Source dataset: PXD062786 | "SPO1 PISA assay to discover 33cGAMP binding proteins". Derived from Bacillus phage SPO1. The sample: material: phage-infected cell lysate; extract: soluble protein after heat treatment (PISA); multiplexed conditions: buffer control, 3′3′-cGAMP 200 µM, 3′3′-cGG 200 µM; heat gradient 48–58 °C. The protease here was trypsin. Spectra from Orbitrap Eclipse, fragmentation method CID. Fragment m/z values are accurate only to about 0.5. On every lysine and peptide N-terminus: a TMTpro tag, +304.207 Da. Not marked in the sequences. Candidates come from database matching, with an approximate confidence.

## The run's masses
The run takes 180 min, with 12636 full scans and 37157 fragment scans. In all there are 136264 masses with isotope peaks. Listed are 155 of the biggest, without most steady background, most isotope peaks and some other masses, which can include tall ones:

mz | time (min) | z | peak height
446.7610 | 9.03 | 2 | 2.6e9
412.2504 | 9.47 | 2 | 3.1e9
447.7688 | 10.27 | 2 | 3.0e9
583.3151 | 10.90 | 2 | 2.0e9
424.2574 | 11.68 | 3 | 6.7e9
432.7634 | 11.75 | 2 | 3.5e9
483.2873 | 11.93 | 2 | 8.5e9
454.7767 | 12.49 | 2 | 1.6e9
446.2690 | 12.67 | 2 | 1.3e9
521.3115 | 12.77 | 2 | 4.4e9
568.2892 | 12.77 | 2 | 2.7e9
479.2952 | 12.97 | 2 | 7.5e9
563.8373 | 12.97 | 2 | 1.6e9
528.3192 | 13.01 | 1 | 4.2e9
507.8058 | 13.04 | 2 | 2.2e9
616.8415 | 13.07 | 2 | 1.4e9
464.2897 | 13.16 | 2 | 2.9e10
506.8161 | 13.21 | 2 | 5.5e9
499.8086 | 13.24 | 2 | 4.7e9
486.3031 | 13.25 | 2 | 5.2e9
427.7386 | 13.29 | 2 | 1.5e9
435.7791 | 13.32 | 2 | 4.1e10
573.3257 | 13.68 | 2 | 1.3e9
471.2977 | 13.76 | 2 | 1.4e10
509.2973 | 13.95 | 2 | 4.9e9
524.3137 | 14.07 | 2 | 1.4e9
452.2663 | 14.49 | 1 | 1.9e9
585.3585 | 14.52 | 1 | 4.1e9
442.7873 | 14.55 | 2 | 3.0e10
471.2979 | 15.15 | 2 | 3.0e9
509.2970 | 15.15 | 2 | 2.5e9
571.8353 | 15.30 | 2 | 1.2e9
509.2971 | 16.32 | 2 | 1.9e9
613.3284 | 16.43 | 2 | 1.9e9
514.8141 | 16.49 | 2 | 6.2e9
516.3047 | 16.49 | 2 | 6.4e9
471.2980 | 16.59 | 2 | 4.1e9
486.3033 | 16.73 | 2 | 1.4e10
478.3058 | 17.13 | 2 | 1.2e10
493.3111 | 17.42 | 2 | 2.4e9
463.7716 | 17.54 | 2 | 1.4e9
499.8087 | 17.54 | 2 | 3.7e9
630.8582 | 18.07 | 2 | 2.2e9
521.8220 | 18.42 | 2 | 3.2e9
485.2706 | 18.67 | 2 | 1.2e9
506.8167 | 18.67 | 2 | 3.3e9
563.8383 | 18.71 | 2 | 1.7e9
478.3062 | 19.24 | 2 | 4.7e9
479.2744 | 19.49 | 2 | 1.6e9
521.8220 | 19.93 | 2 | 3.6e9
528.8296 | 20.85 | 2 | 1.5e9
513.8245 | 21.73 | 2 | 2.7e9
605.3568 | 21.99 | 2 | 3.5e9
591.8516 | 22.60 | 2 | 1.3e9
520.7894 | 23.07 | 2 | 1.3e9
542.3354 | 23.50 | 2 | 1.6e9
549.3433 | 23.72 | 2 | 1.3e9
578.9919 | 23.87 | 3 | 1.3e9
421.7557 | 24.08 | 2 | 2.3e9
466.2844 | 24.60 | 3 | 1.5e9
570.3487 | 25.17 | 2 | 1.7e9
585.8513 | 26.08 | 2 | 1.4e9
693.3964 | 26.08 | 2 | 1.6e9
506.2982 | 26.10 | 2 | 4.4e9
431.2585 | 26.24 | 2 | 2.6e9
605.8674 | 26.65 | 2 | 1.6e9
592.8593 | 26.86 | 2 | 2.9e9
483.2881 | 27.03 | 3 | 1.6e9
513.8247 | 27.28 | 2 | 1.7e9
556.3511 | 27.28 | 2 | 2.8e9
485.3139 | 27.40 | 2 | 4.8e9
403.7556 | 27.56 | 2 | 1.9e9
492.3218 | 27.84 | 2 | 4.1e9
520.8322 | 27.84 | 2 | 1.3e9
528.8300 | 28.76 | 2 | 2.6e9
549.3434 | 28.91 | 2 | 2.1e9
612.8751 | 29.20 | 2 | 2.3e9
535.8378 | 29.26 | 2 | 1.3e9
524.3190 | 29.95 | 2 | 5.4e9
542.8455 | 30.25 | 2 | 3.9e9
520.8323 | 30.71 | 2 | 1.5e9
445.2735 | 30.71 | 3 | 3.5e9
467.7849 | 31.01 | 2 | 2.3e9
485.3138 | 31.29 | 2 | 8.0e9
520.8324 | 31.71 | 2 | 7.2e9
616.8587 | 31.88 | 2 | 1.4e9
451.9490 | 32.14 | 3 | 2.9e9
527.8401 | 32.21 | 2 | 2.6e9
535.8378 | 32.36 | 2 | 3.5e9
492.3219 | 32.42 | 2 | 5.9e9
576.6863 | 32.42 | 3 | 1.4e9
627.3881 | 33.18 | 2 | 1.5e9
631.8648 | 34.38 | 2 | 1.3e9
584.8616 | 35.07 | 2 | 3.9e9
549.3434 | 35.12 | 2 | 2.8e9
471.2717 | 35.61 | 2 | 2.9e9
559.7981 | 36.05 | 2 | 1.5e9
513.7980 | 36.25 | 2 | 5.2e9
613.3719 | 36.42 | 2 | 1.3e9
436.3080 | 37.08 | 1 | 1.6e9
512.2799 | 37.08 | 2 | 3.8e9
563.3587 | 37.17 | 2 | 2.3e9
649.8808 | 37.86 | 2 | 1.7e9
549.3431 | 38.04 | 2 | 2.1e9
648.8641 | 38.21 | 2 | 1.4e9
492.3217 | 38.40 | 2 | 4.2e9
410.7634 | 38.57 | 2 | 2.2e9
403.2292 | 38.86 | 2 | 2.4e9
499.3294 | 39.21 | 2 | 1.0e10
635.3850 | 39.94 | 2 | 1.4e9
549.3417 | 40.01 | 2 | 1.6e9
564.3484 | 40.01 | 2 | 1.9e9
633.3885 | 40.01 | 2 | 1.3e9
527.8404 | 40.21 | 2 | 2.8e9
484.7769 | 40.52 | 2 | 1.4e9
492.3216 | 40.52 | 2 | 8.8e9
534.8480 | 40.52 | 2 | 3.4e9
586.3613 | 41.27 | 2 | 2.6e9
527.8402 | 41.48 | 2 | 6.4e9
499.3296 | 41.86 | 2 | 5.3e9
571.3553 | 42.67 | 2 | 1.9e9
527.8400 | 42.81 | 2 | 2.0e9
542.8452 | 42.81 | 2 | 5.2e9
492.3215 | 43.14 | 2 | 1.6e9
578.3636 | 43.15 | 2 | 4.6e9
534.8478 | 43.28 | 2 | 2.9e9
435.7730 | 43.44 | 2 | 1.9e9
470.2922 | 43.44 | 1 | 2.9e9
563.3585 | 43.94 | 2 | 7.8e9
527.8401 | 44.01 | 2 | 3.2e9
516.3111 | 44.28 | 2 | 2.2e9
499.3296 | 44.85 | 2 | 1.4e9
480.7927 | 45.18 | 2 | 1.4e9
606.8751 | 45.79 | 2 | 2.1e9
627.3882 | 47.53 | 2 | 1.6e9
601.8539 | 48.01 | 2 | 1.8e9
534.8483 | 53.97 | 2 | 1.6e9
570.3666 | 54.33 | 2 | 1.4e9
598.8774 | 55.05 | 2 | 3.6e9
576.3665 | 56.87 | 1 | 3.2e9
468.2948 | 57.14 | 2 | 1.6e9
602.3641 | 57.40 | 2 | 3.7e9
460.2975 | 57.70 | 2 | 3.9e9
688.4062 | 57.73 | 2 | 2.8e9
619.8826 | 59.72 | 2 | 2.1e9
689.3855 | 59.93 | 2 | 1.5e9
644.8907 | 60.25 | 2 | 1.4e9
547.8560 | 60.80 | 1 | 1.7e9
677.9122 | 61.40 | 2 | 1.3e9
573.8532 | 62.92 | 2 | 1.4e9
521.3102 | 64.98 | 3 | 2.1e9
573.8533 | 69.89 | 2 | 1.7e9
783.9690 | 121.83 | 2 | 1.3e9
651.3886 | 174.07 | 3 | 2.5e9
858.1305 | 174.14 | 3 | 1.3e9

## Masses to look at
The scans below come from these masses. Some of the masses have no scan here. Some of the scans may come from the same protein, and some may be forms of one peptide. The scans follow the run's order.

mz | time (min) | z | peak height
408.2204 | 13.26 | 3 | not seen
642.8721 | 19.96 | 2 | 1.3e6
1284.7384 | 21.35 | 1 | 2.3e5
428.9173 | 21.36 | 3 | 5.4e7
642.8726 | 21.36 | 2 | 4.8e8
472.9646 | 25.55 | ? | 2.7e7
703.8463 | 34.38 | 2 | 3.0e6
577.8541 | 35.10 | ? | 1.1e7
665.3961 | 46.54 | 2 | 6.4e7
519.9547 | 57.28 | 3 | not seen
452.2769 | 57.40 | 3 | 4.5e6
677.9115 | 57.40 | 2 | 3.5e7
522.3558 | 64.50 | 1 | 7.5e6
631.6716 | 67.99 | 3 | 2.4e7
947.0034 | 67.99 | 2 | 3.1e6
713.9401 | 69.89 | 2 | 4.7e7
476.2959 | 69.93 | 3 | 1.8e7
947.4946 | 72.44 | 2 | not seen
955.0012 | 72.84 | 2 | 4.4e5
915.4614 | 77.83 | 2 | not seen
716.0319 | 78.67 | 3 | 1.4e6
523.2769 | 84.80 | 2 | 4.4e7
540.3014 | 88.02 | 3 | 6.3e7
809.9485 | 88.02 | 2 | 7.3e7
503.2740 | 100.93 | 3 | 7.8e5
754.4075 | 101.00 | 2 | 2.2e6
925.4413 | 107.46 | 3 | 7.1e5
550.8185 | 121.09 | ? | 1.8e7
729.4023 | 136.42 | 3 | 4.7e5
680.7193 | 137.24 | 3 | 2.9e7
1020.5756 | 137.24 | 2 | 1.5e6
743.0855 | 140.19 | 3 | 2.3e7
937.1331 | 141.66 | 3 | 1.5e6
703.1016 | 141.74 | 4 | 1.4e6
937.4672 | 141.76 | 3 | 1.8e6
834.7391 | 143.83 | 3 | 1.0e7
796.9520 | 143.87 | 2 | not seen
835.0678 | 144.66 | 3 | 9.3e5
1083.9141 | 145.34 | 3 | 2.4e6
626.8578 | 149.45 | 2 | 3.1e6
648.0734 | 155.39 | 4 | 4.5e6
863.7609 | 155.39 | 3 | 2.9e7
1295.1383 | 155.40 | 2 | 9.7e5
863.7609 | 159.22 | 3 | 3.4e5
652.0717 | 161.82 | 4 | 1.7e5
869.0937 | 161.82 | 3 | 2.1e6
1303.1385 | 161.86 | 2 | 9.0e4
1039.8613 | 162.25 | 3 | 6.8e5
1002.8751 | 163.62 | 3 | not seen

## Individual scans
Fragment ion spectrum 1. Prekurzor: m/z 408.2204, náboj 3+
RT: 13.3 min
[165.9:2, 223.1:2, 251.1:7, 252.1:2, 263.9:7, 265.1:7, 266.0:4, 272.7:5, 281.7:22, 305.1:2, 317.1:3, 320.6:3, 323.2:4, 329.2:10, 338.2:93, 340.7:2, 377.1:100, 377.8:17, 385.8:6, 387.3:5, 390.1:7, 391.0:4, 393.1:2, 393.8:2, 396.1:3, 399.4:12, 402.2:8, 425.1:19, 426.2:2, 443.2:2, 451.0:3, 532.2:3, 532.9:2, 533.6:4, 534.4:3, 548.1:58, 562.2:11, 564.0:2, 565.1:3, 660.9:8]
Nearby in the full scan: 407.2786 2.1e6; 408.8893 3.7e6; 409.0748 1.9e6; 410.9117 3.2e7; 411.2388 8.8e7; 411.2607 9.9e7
Ions assigned: y2 or y5(2+) at 338.2 | b2 at 548.1 | y4(2+) at 281.7 | y3 at 425.1 | b4(2+) at 399.4 | y4 at 562.2 | y5-H2O(2+) at 329.2 | y3 13C at 426.2
Peptide: QDIHSYR, 95%

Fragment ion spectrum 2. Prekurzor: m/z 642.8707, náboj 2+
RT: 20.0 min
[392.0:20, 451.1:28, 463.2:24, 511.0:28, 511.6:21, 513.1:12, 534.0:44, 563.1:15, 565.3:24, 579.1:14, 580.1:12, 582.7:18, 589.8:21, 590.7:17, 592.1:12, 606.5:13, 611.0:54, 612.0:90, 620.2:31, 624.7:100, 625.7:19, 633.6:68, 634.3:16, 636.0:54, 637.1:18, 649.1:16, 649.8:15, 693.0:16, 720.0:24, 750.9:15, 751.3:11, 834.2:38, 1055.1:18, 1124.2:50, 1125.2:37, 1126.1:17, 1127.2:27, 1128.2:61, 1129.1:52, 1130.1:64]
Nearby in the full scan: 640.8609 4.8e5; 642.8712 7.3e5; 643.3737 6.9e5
Ions assigned: p-H2O(2+) at 633.6 | y3 at 636.0 | b3 at 534.0 | b6 at 834.2 | y1 at 451.1 | b2 at 463.2 | y2 at 565.3 | b1 at 392.0 | y3 13C at 637.1 | b4 at 649.1 | y4 at 751.3
Peptide: SAADANK, 99%

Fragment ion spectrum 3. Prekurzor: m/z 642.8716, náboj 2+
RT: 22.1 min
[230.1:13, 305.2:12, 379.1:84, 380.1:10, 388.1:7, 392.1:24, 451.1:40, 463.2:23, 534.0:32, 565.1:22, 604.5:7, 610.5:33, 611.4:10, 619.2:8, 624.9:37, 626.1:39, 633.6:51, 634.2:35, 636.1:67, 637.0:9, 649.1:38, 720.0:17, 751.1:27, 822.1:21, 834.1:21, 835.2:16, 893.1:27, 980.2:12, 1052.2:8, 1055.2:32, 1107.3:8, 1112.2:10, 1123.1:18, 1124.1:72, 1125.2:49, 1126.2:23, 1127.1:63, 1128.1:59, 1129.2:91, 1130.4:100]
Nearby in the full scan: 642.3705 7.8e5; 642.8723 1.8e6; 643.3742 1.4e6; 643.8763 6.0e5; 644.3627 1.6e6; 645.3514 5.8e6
Same precursor as scan 2, but 2 min later. Recurring here: that scan's b2, b3, b4, b6, y1, y2, y3 and y4.
Ions assigned: y3 at 636.1 | p-H2O(2+) at 633.6 | y1 at 451.1 | b4 at 649.1 | b3 at 534.0 | y4 at 751.1 | y6 at 893.1 | b1 at 392.1 | b2 at 463.2 | y2 at 565.1 | b6 at 834.1 | y5 at 822.1 | b5 at 720.0 | y3 13C at 637.0 | y3-NH3 at 619.2
Peptide: SAADANK, 99%

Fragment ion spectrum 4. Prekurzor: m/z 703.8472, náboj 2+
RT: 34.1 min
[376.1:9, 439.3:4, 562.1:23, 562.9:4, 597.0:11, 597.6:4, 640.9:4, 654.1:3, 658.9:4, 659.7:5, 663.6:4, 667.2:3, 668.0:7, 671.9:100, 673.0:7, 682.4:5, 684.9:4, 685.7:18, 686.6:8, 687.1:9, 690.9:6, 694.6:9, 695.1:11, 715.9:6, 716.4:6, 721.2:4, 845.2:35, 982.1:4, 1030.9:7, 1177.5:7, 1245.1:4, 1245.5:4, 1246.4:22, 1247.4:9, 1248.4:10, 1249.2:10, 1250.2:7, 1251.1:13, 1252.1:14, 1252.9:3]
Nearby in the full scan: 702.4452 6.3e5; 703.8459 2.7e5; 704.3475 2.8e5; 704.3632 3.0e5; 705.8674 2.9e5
Ions assigned: y7 at 845.2 | b3 at 562.1 | b1 at 376.1 | p-H2O(2+) at 694.6 | b3 13C at 562.9
Peptide: AADEGYASYR, 98%

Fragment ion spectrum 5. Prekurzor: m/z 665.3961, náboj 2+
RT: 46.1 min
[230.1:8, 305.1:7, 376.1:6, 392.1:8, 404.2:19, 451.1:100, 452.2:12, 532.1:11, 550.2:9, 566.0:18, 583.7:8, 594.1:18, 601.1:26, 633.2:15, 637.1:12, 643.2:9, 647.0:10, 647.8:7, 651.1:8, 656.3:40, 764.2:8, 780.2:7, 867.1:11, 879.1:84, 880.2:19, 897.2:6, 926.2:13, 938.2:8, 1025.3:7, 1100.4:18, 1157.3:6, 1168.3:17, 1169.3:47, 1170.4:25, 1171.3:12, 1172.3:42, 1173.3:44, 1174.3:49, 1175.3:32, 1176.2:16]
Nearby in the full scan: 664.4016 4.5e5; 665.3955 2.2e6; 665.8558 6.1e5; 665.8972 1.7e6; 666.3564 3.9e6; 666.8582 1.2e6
Ions assigned: y1 at 451.1 | b6 at 879.1 | p-H2O(2+) at 656.3 | b6 13C at 880.2 | y2 at 566.0 | b4-H2O at 633.2 | y1 13C at 452.2 | y5 at 867.1 | b3-H2O at 532.1 | b3 at 550.2 | b1 at 392.1 | b5 at 764.2 | y6 at 938.2 | b4 at 651.1 | y4 at 780.2
Peptide: SASTLDK, 98%

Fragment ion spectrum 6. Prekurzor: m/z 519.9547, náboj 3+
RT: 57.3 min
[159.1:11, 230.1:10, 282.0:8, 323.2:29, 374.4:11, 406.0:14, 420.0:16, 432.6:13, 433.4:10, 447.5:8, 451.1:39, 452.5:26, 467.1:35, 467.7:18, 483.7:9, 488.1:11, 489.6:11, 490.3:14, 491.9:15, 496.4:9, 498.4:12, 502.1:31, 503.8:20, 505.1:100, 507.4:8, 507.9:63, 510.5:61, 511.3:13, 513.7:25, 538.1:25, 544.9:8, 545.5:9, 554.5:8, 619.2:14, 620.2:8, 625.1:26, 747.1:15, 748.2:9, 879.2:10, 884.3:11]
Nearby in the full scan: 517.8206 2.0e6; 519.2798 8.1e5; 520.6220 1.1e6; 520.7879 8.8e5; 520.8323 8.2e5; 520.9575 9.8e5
Ions assigned: b2 at 505.1 | b6(2+) at 510.5 | y1 at 451.1 | b5(2+) at 467.1 | y3 at 625.1 | y2 at 538.1 | b4 at 747.1 | b3 at 619.2 | y4(2+) or a1 at 406.0 | b4(2+) at 374.4 | W immonium at 159.1 | b4 13C at 748.2
Peptide: EANQWSSK, 90%

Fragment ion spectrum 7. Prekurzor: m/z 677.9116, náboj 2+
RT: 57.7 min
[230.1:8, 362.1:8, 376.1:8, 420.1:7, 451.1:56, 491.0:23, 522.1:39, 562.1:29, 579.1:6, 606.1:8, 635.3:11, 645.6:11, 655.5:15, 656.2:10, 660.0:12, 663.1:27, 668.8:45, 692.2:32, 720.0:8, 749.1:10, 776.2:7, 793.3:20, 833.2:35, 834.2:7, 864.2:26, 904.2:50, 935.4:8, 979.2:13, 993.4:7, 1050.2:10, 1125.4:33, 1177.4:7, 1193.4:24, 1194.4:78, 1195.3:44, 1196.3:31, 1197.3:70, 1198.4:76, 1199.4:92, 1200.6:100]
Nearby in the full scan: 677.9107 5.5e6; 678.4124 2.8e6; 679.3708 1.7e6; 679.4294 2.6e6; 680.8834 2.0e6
Ions assigned: y1 at 451.1 | b7 at 904.2 | p-H2O(2+) at 668.8 | y2 at 522.1 | b6 at 833.2 | y4 at 692.2 | b3 at 562.1 | b4 at 663.1 | y6 at 864.2 | b2 at 491.0 | y5 at 793.3 | y3 at 635.3 | b1 at 362.1 | b5 at 720.0 | y5-NH3 at 776.2 | b6 13C at 834.2 | y7 at 993.4
Peptide: GEATGLAK, 99%

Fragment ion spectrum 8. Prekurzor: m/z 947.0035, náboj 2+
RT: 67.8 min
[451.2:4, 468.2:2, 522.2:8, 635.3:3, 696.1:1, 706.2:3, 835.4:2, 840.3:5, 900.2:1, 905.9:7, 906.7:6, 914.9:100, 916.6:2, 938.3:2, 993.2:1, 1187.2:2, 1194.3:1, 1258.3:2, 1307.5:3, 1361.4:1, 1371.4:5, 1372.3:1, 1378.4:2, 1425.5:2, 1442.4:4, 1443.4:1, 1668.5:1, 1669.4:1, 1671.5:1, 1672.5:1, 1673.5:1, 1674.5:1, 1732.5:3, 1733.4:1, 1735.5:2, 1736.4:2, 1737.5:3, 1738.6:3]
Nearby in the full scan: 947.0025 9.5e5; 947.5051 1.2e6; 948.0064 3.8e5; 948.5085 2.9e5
Ions assigned: y2 at 522.2 | b10 at 1371.4 | b11 at 1442.4 | y1 at 451.2 | y4 at 706.2 | y3 at 635.3 | b9 at 1258.3 | b8 at 1187.2 | y5 at 835.4 | b10 13C at 1372.3 | b11 13C at 1443.4
Peptide: YNNGM(+15.99)SAEAIAK, 99%

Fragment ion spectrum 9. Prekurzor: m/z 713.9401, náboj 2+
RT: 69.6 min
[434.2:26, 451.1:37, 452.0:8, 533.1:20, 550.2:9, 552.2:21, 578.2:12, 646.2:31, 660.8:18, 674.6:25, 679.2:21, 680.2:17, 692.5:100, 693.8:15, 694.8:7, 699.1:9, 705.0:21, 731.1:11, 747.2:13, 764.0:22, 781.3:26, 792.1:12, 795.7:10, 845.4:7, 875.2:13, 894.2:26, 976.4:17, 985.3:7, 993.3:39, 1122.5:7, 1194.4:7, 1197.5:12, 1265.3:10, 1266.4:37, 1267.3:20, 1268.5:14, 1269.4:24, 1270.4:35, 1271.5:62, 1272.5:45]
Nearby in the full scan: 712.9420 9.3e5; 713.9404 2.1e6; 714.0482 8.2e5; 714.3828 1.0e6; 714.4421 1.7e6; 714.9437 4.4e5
Ions assigned: y6 at 993.3 | y1 at 451.1 | b3 at 646.2 | y4 at 781.3 | b1 or y1-NH3 at 434.2 | y5 at 894.2 | y2 at 552.2 | p-H2O(2+) at 705.0 | b2 at 533.1 | y3 at 680.2 | b6 at 976.4 | b4 at 747.2 | y1 13C at 452.0
Peptide: EVLTQTK, 99%

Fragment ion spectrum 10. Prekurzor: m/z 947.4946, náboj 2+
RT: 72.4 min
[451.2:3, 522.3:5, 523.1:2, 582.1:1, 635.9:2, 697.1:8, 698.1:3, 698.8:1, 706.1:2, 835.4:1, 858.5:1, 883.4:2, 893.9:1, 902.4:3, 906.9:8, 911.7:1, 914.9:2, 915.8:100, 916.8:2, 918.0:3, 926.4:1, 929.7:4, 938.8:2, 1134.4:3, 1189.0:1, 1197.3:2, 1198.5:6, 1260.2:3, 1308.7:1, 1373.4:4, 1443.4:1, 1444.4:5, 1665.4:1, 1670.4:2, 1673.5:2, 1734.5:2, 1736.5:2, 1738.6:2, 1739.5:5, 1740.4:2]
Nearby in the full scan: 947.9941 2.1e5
Against scan 8, the neutral mass is about 0.98 Da heavier. Recurring here: that scan's y1, y2, y4 and y5.
Ions assigned: b3 at 697.1 | y2 at 522.3 | y1 at 451.2 | b3 13C at 698.1 | y4 at 706.1 | y2 13C at 523.1 | y5 at 835.4
Peptide: YNN(+0.98)GM(+15.99)SAEAIAK, 85%

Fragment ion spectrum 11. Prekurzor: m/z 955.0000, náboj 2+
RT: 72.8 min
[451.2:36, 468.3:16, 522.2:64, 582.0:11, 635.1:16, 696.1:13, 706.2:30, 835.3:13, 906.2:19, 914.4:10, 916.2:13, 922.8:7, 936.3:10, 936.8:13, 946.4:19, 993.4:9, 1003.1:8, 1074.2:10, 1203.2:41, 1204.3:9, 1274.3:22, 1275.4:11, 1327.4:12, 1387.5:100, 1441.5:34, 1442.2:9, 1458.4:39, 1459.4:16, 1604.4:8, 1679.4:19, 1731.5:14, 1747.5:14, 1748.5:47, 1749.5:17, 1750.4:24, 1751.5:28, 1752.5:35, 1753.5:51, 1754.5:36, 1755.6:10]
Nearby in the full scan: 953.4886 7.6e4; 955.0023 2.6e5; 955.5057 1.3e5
Compared with scan 8, the neutral mass is about 15.99 Da heavier. Shared peaks include that scan's y1, y2, y3, y4 and y5. Moved by the same mass: scan 8's b8 to 1203.2, b9 to 1274.3, b10 to 1387.5, b11 to 1458.4.
Ions assigned: b10 at 1387.5 | y2 at 522.2 | b8 at 1203.2 | b11 at 1458.4 | y1 at 451.2 | y11 at 1441.5 | y4 at 706.2 | b9 at 1274.3 | y6 at 906.2 | b1 at 468.3 | b11 13C at 1459.4 | y3 at 635.1 | b5 at 916.2 | b3 at 696.1 | y5 at 835.3 | y10 at 1327.4 | b9 13C at 1275.4 | b2 at 582.0 | b7 at 1074.2 | b8 13C at 1204.3 | y7 at 993.4 | b6 at 1003.1
Peptide: YNNGM(+31.99)SAEAIAK, 90%

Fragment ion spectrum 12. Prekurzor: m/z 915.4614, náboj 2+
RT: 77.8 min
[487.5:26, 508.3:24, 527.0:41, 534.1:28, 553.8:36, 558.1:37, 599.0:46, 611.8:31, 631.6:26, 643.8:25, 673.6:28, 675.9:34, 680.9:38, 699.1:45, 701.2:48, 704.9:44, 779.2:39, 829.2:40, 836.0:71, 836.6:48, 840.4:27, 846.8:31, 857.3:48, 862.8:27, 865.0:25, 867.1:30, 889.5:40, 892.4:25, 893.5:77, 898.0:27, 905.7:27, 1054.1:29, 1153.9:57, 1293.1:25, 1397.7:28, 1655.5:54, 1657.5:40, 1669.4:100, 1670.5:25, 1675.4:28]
Ions assigned: b12 at 1655.5 | y12(2+) at 699.1 | y6 at 675.9 | y9 at 1054.1 | b2 at 534.1
Peptide: QTEINYTLSGEDR, 90%

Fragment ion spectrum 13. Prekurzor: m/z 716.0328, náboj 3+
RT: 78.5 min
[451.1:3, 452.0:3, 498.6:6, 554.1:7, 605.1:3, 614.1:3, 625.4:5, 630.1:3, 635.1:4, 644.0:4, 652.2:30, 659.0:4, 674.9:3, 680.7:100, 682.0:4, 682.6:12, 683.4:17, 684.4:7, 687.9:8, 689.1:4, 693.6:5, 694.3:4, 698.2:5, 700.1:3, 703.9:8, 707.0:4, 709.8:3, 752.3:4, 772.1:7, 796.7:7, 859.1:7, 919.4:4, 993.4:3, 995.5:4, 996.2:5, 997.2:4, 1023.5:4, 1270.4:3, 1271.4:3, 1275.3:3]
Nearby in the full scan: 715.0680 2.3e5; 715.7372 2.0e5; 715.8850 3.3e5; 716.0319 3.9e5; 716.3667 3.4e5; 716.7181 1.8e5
Ions assigned: b11(2+) at 687.9 | y6 at 554.1 | y9 at 859.1 | b13(2+) at 796.7 | y10(2+) at 498.6 | y10 at 996.2 | b6 at 919.4 | y10 13C at 997.2 | b10(2+) at 644.0 | y13(2+) at 614.1
Peptide: DGVLTESGSHSFAPGAGPR, 90%

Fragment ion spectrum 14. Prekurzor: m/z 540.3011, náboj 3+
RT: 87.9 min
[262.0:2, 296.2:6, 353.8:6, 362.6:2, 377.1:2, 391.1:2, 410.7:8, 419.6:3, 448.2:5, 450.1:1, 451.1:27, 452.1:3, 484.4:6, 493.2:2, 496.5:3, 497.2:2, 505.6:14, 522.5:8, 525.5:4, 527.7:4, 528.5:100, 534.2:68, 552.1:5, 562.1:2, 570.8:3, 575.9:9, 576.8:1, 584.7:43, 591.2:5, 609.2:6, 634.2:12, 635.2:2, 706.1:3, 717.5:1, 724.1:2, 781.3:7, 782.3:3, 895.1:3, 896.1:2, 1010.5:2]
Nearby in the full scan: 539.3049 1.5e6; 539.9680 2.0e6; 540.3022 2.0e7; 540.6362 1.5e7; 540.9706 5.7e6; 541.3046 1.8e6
Ions assigned: b8(2+) at 584.7 | y1 at 451.1 | b6(2+) at 505.6 | b3 at 634.2 | b8-H2O(2+) at 575.9 | y5-H2O(2+) at 410.7 | b4 at 781.3 | y3 at 609.2 | y3-H2O at 591.2 | b5(2+) at 448.2 | y2 at 552.1 | y1 13C at 452.1 | y5(2+) at 419.6 | b6-H2O(2+) at 496.5 | b4 13C at 782.3 | b4(2+) at 391.1 | y6(2+) at 493.2 | b3 13C at 635.2 | y4(2+) at 362.6
Peptide: SIEFNDGTK, 99%

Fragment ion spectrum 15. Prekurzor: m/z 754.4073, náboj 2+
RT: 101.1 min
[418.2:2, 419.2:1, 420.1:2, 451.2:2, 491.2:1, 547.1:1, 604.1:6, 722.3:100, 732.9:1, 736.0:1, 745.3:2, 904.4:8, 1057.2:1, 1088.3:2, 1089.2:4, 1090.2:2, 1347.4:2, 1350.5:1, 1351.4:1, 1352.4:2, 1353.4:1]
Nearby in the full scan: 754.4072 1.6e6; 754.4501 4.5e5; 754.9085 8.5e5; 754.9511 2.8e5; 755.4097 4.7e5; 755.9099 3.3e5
Ions assigned: b7 at 1089.2 | p-H2O(2+) at 745.3 | b1 at 418.2 | b2 at 547.1
Peptide: IESVLNEPM(+15.99)R, 90%

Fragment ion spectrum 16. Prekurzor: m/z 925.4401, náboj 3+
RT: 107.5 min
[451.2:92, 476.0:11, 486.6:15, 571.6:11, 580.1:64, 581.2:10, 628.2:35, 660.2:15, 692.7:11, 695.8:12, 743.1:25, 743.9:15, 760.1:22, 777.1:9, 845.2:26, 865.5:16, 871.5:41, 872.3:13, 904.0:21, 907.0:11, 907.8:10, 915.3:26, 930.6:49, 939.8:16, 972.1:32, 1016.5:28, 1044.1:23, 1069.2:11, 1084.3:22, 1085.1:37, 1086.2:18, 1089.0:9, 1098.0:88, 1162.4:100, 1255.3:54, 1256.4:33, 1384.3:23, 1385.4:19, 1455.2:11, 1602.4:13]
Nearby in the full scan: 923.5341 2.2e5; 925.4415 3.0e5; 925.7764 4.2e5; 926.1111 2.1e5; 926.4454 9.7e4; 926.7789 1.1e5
Ions assigned: b17(2+) at 1162.4 | y1 at 451.2 | b16(2+) at 1098.0 | y2 at 580.1 | b8 at 1255.3 | b13(2+) at 930.6 | b6 at 1085.1 | b8(2+) at 628.2 | b8 13C at 1256.4 | b5 at 972.1 | b15(2+) at 1016.5 | y5 at 915.3 | y12(2+) at 845.2 | y3 at 743.1 | y6 at 1044.1 | b9 at 1384.3 | y10(2+) at 760.1 | b9 13C at 1385.4 | b6 13C at 1086.2 | b12(2+) at 865.5 | b5(2+) at 486.6 | y8(2+) at 660.2 | b11 at 1602.4 | y9(2+) at 695.8 | b7(2+) at 571.6 | b9(2+) at 692.7 | y2 13C at 581.2 | b16-H2O(2+) at 1089.0
Peptide: M(+15.99)DYNQLGIEAM(+15.99)QEGDYEK, 99%

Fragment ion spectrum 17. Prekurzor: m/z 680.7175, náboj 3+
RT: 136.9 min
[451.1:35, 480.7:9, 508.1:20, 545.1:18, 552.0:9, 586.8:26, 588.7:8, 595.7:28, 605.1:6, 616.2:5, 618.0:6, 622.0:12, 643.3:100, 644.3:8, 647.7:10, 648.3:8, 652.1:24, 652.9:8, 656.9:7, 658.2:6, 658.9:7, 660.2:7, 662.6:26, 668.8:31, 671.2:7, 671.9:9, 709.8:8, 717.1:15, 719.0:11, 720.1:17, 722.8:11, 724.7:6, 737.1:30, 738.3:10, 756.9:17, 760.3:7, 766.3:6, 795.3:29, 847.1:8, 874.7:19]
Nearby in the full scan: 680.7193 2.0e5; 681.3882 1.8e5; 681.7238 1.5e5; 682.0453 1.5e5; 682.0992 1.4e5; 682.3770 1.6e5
Ions assigned: b9-H2O(2+) at 643.3 | y1 at 451.1 | y4 at 737.1 | b12(2+) at 795.3 | b8(2+) at 595.7 | b8-H2O(2+) at 586.8 | b9(2+) or y9-H2O(2+) at 652.1 | y2 at 508.1 | b7(2+) at 545.1 | y4-NH3 at 720.1 | y3 at 622.0 | b4 or y4-H2O at 719.0 | y4 13C at 738.3 | b6(2+) at 480.7 | b10(2+) at 709.8 | b3 at 648.3 | b5 at 847.1 | y3-NH3 at 605.1
Peptide: TELAQLETLDNGK, 99%

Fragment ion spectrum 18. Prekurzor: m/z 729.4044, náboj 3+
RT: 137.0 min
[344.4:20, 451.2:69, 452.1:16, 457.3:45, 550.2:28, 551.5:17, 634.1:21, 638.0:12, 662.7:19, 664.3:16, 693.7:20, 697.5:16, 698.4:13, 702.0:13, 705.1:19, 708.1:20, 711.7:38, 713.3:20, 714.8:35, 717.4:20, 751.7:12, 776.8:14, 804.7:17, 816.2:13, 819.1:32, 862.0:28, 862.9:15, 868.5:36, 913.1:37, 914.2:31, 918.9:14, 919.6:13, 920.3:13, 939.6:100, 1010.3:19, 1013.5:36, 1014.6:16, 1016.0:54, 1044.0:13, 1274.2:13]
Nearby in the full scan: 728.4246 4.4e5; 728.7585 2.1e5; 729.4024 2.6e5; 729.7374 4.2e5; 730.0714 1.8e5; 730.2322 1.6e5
Ions assigned: y1 at 451.2 | y5(2+) at 457.3 | y5 at 913.1 | b12(2+) at 868.5 | b11(2+) at 819.1 | y2 at 550.2 | b3 at 634.1 | y3(2+) at 344.4 | y8(2+) at 662.7 | y1 13C at 452.1 | y10(2+) at 776.8 | y4 at 816.2
Peptide: ITDVEFYTPEHVK, 99%

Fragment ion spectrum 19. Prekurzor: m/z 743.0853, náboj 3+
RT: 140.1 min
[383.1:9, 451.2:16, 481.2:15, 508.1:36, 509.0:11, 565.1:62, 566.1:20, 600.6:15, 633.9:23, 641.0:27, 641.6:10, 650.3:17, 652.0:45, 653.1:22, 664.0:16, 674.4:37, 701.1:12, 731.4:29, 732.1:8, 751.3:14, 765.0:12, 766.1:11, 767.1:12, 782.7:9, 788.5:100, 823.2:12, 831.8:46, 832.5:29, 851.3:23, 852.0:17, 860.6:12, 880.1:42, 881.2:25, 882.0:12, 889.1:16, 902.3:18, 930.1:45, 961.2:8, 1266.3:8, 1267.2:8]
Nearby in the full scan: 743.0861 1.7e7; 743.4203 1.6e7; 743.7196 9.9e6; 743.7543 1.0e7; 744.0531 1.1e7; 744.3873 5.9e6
Ions assigned: y13(2+) or b12(2+) at 788.5 | y3 at 565.1 | b13(2+) at 831.8 | y4 or b3 at 652.0 | b15-H2O(2+) or b5 at 880.1 | y11(2+) at 674.4 | y2 at 508.1 | b14-H2O(2+) at 851.3 | b9(2+) at 633.9 | y3 13C at 566.1 | y1 at 451.2 | b15(2+) at 889.1 | y7(2+) at 481.2 | b4 at 751.3 | y5 at 765.0 | b14(2+) at 860.6 | y2 13C at 509.0 | y5(2+) at 383.1 | b9 at 1266.3 | y7 at 961.2
Peptide: IYAVEPSDSPVLSGGK, 99%

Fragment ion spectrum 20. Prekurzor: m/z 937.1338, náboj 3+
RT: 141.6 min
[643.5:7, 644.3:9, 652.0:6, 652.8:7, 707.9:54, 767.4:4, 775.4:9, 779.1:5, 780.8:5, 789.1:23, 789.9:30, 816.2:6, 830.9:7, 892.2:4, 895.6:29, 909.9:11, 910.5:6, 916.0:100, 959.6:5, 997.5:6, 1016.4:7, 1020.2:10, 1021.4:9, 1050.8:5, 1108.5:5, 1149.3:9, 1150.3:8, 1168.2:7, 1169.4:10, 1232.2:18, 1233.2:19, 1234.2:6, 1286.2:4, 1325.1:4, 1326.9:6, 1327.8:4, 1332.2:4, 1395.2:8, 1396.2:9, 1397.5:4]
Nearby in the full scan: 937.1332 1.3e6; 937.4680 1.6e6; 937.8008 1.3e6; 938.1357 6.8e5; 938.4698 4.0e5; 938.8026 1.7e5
Ions assigned: b10(2+) or y18(3+) at 707.9 | b13(2+) or y15(2+) at 895.6 | b11(2+) at 789.1 | y11 at 1232.2 | y9 at 1020.2 | b8 at 1149.3 | y12 at 1395.2 | b9(2+) at 643.5 | y14(2+) at 830.9 | b5 at 816.2 | y7 at 779.1 | b10-NH3 at 1397.5 | b9 at 1286.2 | y8 at 892.2
Peptide: LVGLEGFEHQYPDQLSGGM(+15.99)QQR, 90%

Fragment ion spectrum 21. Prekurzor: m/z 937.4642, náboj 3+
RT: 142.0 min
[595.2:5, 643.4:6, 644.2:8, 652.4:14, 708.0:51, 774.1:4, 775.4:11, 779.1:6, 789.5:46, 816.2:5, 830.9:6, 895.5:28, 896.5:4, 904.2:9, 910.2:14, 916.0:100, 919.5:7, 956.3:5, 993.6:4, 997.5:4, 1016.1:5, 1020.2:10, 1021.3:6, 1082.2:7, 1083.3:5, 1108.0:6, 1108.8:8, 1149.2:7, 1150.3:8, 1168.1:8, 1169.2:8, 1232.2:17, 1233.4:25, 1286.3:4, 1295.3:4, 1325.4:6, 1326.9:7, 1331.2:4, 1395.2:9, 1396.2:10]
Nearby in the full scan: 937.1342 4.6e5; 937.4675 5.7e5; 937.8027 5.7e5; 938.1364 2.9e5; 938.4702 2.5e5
Ions assigned: y18(3+) or b10(2+) at 708.0 | b11(2+) at 789.5 | b13(2+) or y15(2+) at 895.5 | y11 at 1232.2 | y9 at 1020.2 | y12 at 1395.2 | b8 at 1149.2 | y7 at 779.1 | y9 13C at 1021.3 | b5 at 816.2 | b9 at 1286.3
Peptide: LVGLEGFEHQYPDQLSGGM(+15.99)QQR with an M+1 precursor, 70%

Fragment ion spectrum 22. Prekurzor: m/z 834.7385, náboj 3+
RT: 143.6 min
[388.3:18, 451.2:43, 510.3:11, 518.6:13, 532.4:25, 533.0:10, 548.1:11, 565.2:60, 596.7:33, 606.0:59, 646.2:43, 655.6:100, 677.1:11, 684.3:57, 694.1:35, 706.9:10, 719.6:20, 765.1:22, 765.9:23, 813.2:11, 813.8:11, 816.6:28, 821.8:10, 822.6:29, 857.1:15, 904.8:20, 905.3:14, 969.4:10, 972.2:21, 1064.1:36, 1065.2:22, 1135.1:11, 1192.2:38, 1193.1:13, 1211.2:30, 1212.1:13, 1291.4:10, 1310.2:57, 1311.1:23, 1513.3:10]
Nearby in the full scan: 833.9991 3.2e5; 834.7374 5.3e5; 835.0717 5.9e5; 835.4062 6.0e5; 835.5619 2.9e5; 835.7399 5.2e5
Ions assigned: b9(2+) at 655.6 | y2 at 565.2 | b8(2+) at 606.0 | b9 at 1310.2 | b10(2+) at 684.3 | y1 at 451.2 | y8(2+) at 646.2 | y7 at 1192.2 | b7 at 1064.1 | y3 at 694.1 | y7(2+) at 596.7 | b8 at 1211.2 | b7(2+) at 532.4 | b9 13C at 1311.1 | b11(2+) at 765.9 | b7 13C at 1065.2 | y5 at 972.2 | y9(2+) at 719.6 | b13(2+) at 904.8 | y4 at 857.1 | b8 13C at 1212.1 | y7 13C at 1193.1 | y2-NH3 at 548.1 | y10(2+) at 813.2 | y3-NH3 at 677.1 | y6 at 1135.1 | b14(2+) at 969.4 | y8 at 1291.4 | b4 at 706.9
Peptide: DGTENGWFVGYDYENK, 99%

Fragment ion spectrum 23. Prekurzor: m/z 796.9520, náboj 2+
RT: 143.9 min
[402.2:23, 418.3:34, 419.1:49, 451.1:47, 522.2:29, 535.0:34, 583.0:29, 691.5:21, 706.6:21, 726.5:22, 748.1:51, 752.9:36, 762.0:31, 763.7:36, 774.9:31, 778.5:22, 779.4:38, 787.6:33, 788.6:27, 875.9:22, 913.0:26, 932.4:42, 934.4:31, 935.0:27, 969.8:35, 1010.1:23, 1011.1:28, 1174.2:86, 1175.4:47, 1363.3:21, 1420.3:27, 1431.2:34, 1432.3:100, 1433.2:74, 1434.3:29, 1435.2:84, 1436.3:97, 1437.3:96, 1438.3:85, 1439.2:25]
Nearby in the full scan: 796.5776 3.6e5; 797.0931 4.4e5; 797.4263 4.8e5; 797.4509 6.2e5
Ions assigned: y3 at 419.1 | b6 at 932.4 | b2 at 535.0 | p-H2O(2+) at 787.6 | b4 at 762.0
Peptide: TEINGIIEPFR, 98%

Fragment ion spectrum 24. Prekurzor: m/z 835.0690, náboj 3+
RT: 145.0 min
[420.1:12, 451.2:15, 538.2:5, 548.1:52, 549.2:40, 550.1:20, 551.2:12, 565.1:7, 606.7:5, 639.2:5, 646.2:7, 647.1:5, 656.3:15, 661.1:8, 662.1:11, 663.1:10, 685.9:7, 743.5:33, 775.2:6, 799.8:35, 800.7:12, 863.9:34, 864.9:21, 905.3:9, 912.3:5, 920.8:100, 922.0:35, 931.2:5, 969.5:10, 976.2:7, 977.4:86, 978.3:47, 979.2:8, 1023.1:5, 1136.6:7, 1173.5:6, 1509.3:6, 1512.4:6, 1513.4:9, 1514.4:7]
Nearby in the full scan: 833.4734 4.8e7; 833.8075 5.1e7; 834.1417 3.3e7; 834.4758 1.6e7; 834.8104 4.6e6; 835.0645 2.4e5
Ions assigned: y1 at 451.2 | b9(2+) at 656.3 | b1 at 420.1 | b13(2+) at 905.3 | y8(2+) at 646.2 | b8(2+) at 606.7
Peptide: DGTEN(+0.98)GWFVGYDYENK, 25%

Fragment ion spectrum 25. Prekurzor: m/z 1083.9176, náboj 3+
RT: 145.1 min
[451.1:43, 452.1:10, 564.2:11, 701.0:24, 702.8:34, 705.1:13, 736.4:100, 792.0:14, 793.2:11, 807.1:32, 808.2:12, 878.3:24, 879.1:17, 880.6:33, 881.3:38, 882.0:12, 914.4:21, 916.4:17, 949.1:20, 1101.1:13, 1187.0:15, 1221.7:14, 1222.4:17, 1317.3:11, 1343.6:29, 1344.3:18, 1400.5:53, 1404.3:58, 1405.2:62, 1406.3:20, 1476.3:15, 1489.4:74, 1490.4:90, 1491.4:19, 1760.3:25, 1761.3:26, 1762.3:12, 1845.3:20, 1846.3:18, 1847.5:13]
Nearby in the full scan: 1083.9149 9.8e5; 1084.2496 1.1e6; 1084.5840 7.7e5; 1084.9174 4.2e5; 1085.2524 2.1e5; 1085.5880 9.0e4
Ions assigned: b12 at 1489.4 | y11 13C at 1405.2 | y11 at 1404.3 | b26(2+) or b11-H2O at 1400.5 | y1 at 451.1 | y15(2+) at 881.3 | y11(2+) at 702.8 | y4 at 807.1 | b25(2+) at 1343.6 | y5 at 878.3 | b16-H2O(2+) at 914.4 | y6 at 949.1 | y16(2+) at 916.4 | b23(2+) at 1222.4 | y5 13C at 879.1 | b22(2+) at 1187.0 | b5 at 792.0 | b4 at 705.1 | y4 13C at 808.2 | y2 at 564.2 | b10 at 1317.3 | y1 13C at 452.1
Peptide: DITASPVLSETAPTSAPSEAAAANEIK, 90%

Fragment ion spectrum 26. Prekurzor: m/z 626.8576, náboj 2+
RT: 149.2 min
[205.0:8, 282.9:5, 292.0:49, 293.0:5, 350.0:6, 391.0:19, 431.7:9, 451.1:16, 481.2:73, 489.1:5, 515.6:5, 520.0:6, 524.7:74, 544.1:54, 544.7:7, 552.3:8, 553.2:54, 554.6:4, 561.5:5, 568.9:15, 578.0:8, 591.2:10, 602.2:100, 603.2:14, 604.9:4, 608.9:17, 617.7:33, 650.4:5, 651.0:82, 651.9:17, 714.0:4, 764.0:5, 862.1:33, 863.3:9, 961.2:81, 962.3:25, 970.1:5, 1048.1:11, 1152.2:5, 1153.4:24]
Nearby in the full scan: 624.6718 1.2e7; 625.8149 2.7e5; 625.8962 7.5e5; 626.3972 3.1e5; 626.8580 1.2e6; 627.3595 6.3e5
Ions assigned: b3 at 602.2 | y6 at 651.0 | b6 at 961.2 | y3 at 292.0 | p-H2O(2+) at 617.7 | b5 at 862.1 | b6 13C at 962.3 | y4 at 391.0 | y6 13C at 651.9 | b3 13C at 603.2 | b5 13C at 863.3 | y2 at 205.0 | b2 at 489.1 | y7 at 764.0
Peptide: ALLPYVSGE, 99%

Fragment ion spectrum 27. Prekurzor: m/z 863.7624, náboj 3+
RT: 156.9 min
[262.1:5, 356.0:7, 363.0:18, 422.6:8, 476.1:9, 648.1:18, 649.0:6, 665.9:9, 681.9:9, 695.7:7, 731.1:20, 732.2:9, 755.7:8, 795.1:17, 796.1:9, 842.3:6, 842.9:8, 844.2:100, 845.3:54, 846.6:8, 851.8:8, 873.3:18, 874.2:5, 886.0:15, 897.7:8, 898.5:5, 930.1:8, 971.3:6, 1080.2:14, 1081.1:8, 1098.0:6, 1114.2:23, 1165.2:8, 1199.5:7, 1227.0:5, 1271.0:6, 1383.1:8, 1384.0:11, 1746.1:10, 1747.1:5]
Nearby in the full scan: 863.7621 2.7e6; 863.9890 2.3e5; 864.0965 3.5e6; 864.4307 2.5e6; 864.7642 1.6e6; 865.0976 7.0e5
Ions assigned: b5 at 844.2 | b5 13C at 845.3 | b17(2+) at 1114.2 | b4 at 731.1 | y15(2+) at 873.3 | y3 at 363.0 | y6 at 648.1 | y7 at 795.1 | y10 at 1080.2 | b4 13C at 732.2 | b9(2+) at 681.9 | y4 at 476.1 | y7 13C at 796.1 | b10(2+) at 755.7 | y16(2+) at 930.1 | b5(2+) at 422.6 | y10 13C at 1081.1 | b13(2+) at 897.7 | b8 at 1199.5 | y12(2+) at 695.7 | b14(2+) at 971.3 | y6 13C at 649.0 | y2 at 262.1
Peptide: VEVVIPEEYM(+15.99)GDIM(+15.99)GDITSR, 90%

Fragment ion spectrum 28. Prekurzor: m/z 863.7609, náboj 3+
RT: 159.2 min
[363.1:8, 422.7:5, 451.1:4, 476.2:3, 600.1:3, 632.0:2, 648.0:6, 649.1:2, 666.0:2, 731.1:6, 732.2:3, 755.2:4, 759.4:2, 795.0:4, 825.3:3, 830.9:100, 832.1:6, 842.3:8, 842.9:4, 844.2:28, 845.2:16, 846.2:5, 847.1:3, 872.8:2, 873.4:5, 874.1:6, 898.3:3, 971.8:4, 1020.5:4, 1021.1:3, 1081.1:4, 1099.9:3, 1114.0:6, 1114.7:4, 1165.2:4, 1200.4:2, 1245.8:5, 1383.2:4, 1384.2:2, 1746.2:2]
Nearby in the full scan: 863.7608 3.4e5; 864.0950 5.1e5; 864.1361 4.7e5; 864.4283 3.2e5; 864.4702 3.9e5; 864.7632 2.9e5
The same precursor as scan 27, but 2 min later. Shared peaks include that scan's b4, b5, b17(2+), y3, y6, y7 and y15(2+).
Ions assigned: b5 at 844.2 | b5 13C at 845.2 | y3 at 363.1 | b4 at 731.1 | b17(2+) at 1114.0 | y6 at 648.0 | y15(2+) at 873.4 | y7 at 795.0 | b10(2+) at 755.2 | b4 13C at 732.2 | b3 at 632.0 | y6 13C at 649.1
Peptide: VEVVIPEEYM(+15.99)GDIM(+15.99)GDITSR, 90%

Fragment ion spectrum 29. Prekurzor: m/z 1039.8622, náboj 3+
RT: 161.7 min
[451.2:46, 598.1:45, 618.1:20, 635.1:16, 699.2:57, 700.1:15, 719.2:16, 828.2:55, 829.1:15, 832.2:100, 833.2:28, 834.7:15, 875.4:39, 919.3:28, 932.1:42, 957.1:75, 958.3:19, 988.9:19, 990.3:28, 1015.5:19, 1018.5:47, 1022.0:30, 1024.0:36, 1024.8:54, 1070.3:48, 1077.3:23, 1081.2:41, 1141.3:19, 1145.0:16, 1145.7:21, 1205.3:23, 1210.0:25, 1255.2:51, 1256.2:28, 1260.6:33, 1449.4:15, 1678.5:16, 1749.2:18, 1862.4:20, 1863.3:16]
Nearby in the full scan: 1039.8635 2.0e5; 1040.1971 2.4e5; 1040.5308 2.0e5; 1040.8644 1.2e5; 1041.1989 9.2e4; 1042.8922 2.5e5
Ions assigned: b5 at 832.2 | y5 or y14(2+) at 957.1 | y3 at 699.2 | y4 at 828.2 | b18(2+) at 1024.8 | y8 at 1255.2 | y6 at 1070.3 | y1 at 451.2 | y2 at 598.1 | b16(2+) at 932.1 | b19(2+) at 1081.2 | b15(2+) at 875.4 | b22(2+) at 1260.6 | b6 at 919.3 | b7 at 990.3 | b5 13C at 833.2 | y8 13C at 1256.2 | b21(2+) at 1210.0 | b10 at 1205.3 | b8 at 1077.3 | b20(2+) at 1145.7 | b3 at 618.1 | b18-H2O(2+) at 1015.5 | b17(2+) at 988.9 | y7 at 1141.3 | b4 at 719.2 | b14 at 1678.5 | y3 13C at 700.1 | b12 at 1449.4 | y12(2+) at 834.7 | y4 13C at 829.1
Peptide: AEITISASGADENDALNALEETM(+15.99)K, 99%

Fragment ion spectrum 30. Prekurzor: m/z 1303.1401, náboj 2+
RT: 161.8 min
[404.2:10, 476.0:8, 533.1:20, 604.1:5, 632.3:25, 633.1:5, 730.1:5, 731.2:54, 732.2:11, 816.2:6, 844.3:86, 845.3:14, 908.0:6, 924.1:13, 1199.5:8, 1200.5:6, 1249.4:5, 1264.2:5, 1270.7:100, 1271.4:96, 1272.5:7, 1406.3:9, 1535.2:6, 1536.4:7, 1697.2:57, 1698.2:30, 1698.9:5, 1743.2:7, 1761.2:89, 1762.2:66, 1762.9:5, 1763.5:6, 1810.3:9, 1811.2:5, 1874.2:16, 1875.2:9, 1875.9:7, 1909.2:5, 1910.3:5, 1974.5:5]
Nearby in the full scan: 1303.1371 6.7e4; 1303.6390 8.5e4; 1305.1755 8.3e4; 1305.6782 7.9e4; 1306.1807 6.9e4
Relative to scan 27, this peptide measures about 16.00 Da heavier. The peaks in common include that scan's b4, b5, b8 and y4.
Ions assigned: y15 at 1761.2 | b5 at 844.3 | y15 13C at 1762.2 | b4 at 731.2 | b3 at 632.3 | b2 at 533.1 | b5 13C at 845.3 | b4 13C at 732.2 | b1 at 404.2 | y12 at 1406.3 | y4 at 476.0 | b8 at 1199.5 | b8 13C at 1200.5 | a5 at 816.2 | y8 at 908.0 | b3 13C at 633.1 | a3 at 604.1
Peptide: VEVVIPEEYM(+31.99)GDIM(+15.99)GDITSR, 90%

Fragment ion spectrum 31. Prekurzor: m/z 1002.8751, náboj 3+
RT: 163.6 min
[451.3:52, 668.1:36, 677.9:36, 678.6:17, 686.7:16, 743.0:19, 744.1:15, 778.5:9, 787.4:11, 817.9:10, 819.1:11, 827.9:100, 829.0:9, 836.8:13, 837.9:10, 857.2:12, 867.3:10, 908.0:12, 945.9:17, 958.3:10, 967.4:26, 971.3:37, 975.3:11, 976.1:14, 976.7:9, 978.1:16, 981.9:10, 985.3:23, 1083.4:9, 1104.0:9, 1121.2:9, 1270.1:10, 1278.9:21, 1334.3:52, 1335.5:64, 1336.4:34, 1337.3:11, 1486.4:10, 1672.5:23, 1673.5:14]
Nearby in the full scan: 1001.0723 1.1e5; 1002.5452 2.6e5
Ions assigned: b14-H2O(2+) at 827.9 | y1 at 451.3 | y9 at 1334.3 | b11-H2O(2+) at 677.9 | y9(2+) at 668.1 | b14 at 1672.5 | b22(2+) at 1278.9 | y15(2+) at 945.9 | b14 13C at 1673.5 | b14(2+) at 836.8 | b5 at 857.2 | b13(2+) at 787.4 | y6-H2O at 975.3 | y13(2+) at 867.3 | b12 at 1486.4 | b19(2+) at 1121.2
Peptide: VPNELSN(+0.98)GGTVISVPEDQVDSLK, 70%; alternatively VPNELSNGGTVISVPEDQ(+0.98)VDSLK, 5%

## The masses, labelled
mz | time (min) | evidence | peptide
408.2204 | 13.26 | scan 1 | QDIHSYR
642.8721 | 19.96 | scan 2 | SAADANK
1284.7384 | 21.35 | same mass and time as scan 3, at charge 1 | SAADANK
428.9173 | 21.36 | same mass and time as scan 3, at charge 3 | SAADANK
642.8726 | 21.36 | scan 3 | SAADANK
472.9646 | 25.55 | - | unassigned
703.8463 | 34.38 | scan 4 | AADEGYASYR
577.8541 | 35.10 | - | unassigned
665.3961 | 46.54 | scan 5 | SASTLDK
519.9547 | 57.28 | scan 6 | EANQWSSK
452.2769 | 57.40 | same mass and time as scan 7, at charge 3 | GEATGLAK
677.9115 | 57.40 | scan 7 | GEATGLAK
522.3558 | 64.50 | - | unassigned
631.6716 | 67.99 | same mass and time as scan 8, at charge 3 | YNNGM(+15.99)SAEAIAK
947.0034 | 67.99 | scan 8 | YNNGM(+15.99)SAEAIAK
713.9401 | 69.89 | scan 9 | EVLTQTK
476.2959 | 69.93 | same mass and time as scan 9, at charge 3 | EVLTQTK
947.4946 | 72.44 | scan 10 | YNN(+0.98)GM(+15.99)SAEAIAK
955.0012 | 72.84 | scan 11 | YNNGM(+31.99)SAEAIAK
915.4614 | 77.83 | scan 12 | QTEINYTLSGEDR
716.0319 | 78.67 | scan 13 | DGVLTESGSHSFAPGAGPR
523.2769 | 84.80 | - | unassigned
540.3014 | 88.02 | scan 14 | SIEFNDGTK
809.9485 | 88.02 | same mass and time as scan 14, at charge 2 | SIEFNDGTK
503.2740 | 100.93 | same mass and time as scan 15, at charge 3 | IESVLNEPM(+15.99)R
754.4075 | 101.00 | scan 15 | IESVLNEPM(+15.99)R
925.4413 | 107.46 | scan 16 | M(+15.99)DYNQLGIEAM(+15.99)QEGDYEK
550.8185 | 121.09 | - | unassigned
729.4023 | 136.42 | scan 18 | ITDVEFYTPEHVK
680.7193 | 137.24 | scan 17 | TELAQLETLDNGK
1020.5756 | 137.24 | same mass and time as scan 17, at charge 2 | TELAQLETLDNGK
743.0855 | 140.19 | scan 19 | IYAVEPSDSPVLSGGK
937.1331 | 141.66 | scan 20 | LVGLEGFEHQYPDQLSGGM(+15.99)QQR
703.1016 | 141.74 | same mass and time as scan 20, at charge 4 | LVGLEGFEHQYPDQLSGGM(+15.99)QQR
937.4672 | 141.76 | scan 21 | LVGLEGFEHQYPDQLSGGM(+15.99)QQR with an M+1 precursor (uncertain)
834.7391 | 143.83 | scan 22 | DGTENGWFVGYDYENK
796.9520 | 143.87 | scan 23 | TEINGIIEPFR
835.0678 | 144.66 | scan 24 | DGTEN(+0.98)GWFVGYDYENK (only a guess)
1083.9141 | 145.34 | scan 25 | DITASPVLSETAPTSAPSEAAAANEIK
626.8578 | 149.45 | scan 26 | ALLPYVSGE
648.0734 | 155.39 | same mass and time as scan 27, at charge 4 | VEVVIPEEYM(+15.99)GDIM(+15.99)GDITSR
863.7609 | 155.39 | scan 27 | VEVVIPEEYM(+15.99)GDIM(+15.99)GDITSR
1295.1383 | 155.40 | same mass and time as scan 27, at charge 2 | VEVVIPEEYM(+15.99)GDIM(+15.99)GDITSR
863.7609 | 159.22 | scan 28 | VEVVIPEEYM(+15.99)GDIM(+15.99)GDITSR
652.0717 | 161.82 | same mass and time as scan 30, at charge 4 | VEVVIPEEYM(+31.99)GDIM(+15.99)GDITSR
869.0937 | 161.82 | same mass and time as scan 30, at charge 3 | VEVVIPEEYM(+31.99)GDIM(+15.99)GDITSR
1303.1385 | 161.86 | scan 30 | VEVVIPEEYM(+31.99)GDIM(+15.99)GDITSR
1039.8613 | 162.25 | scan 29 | AEITISASGADENDALNALEETM(+15.99)K
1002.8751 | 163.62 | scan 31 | VPNELSN(+0.98)GGTVISVPEDQVDSLK (uncertain)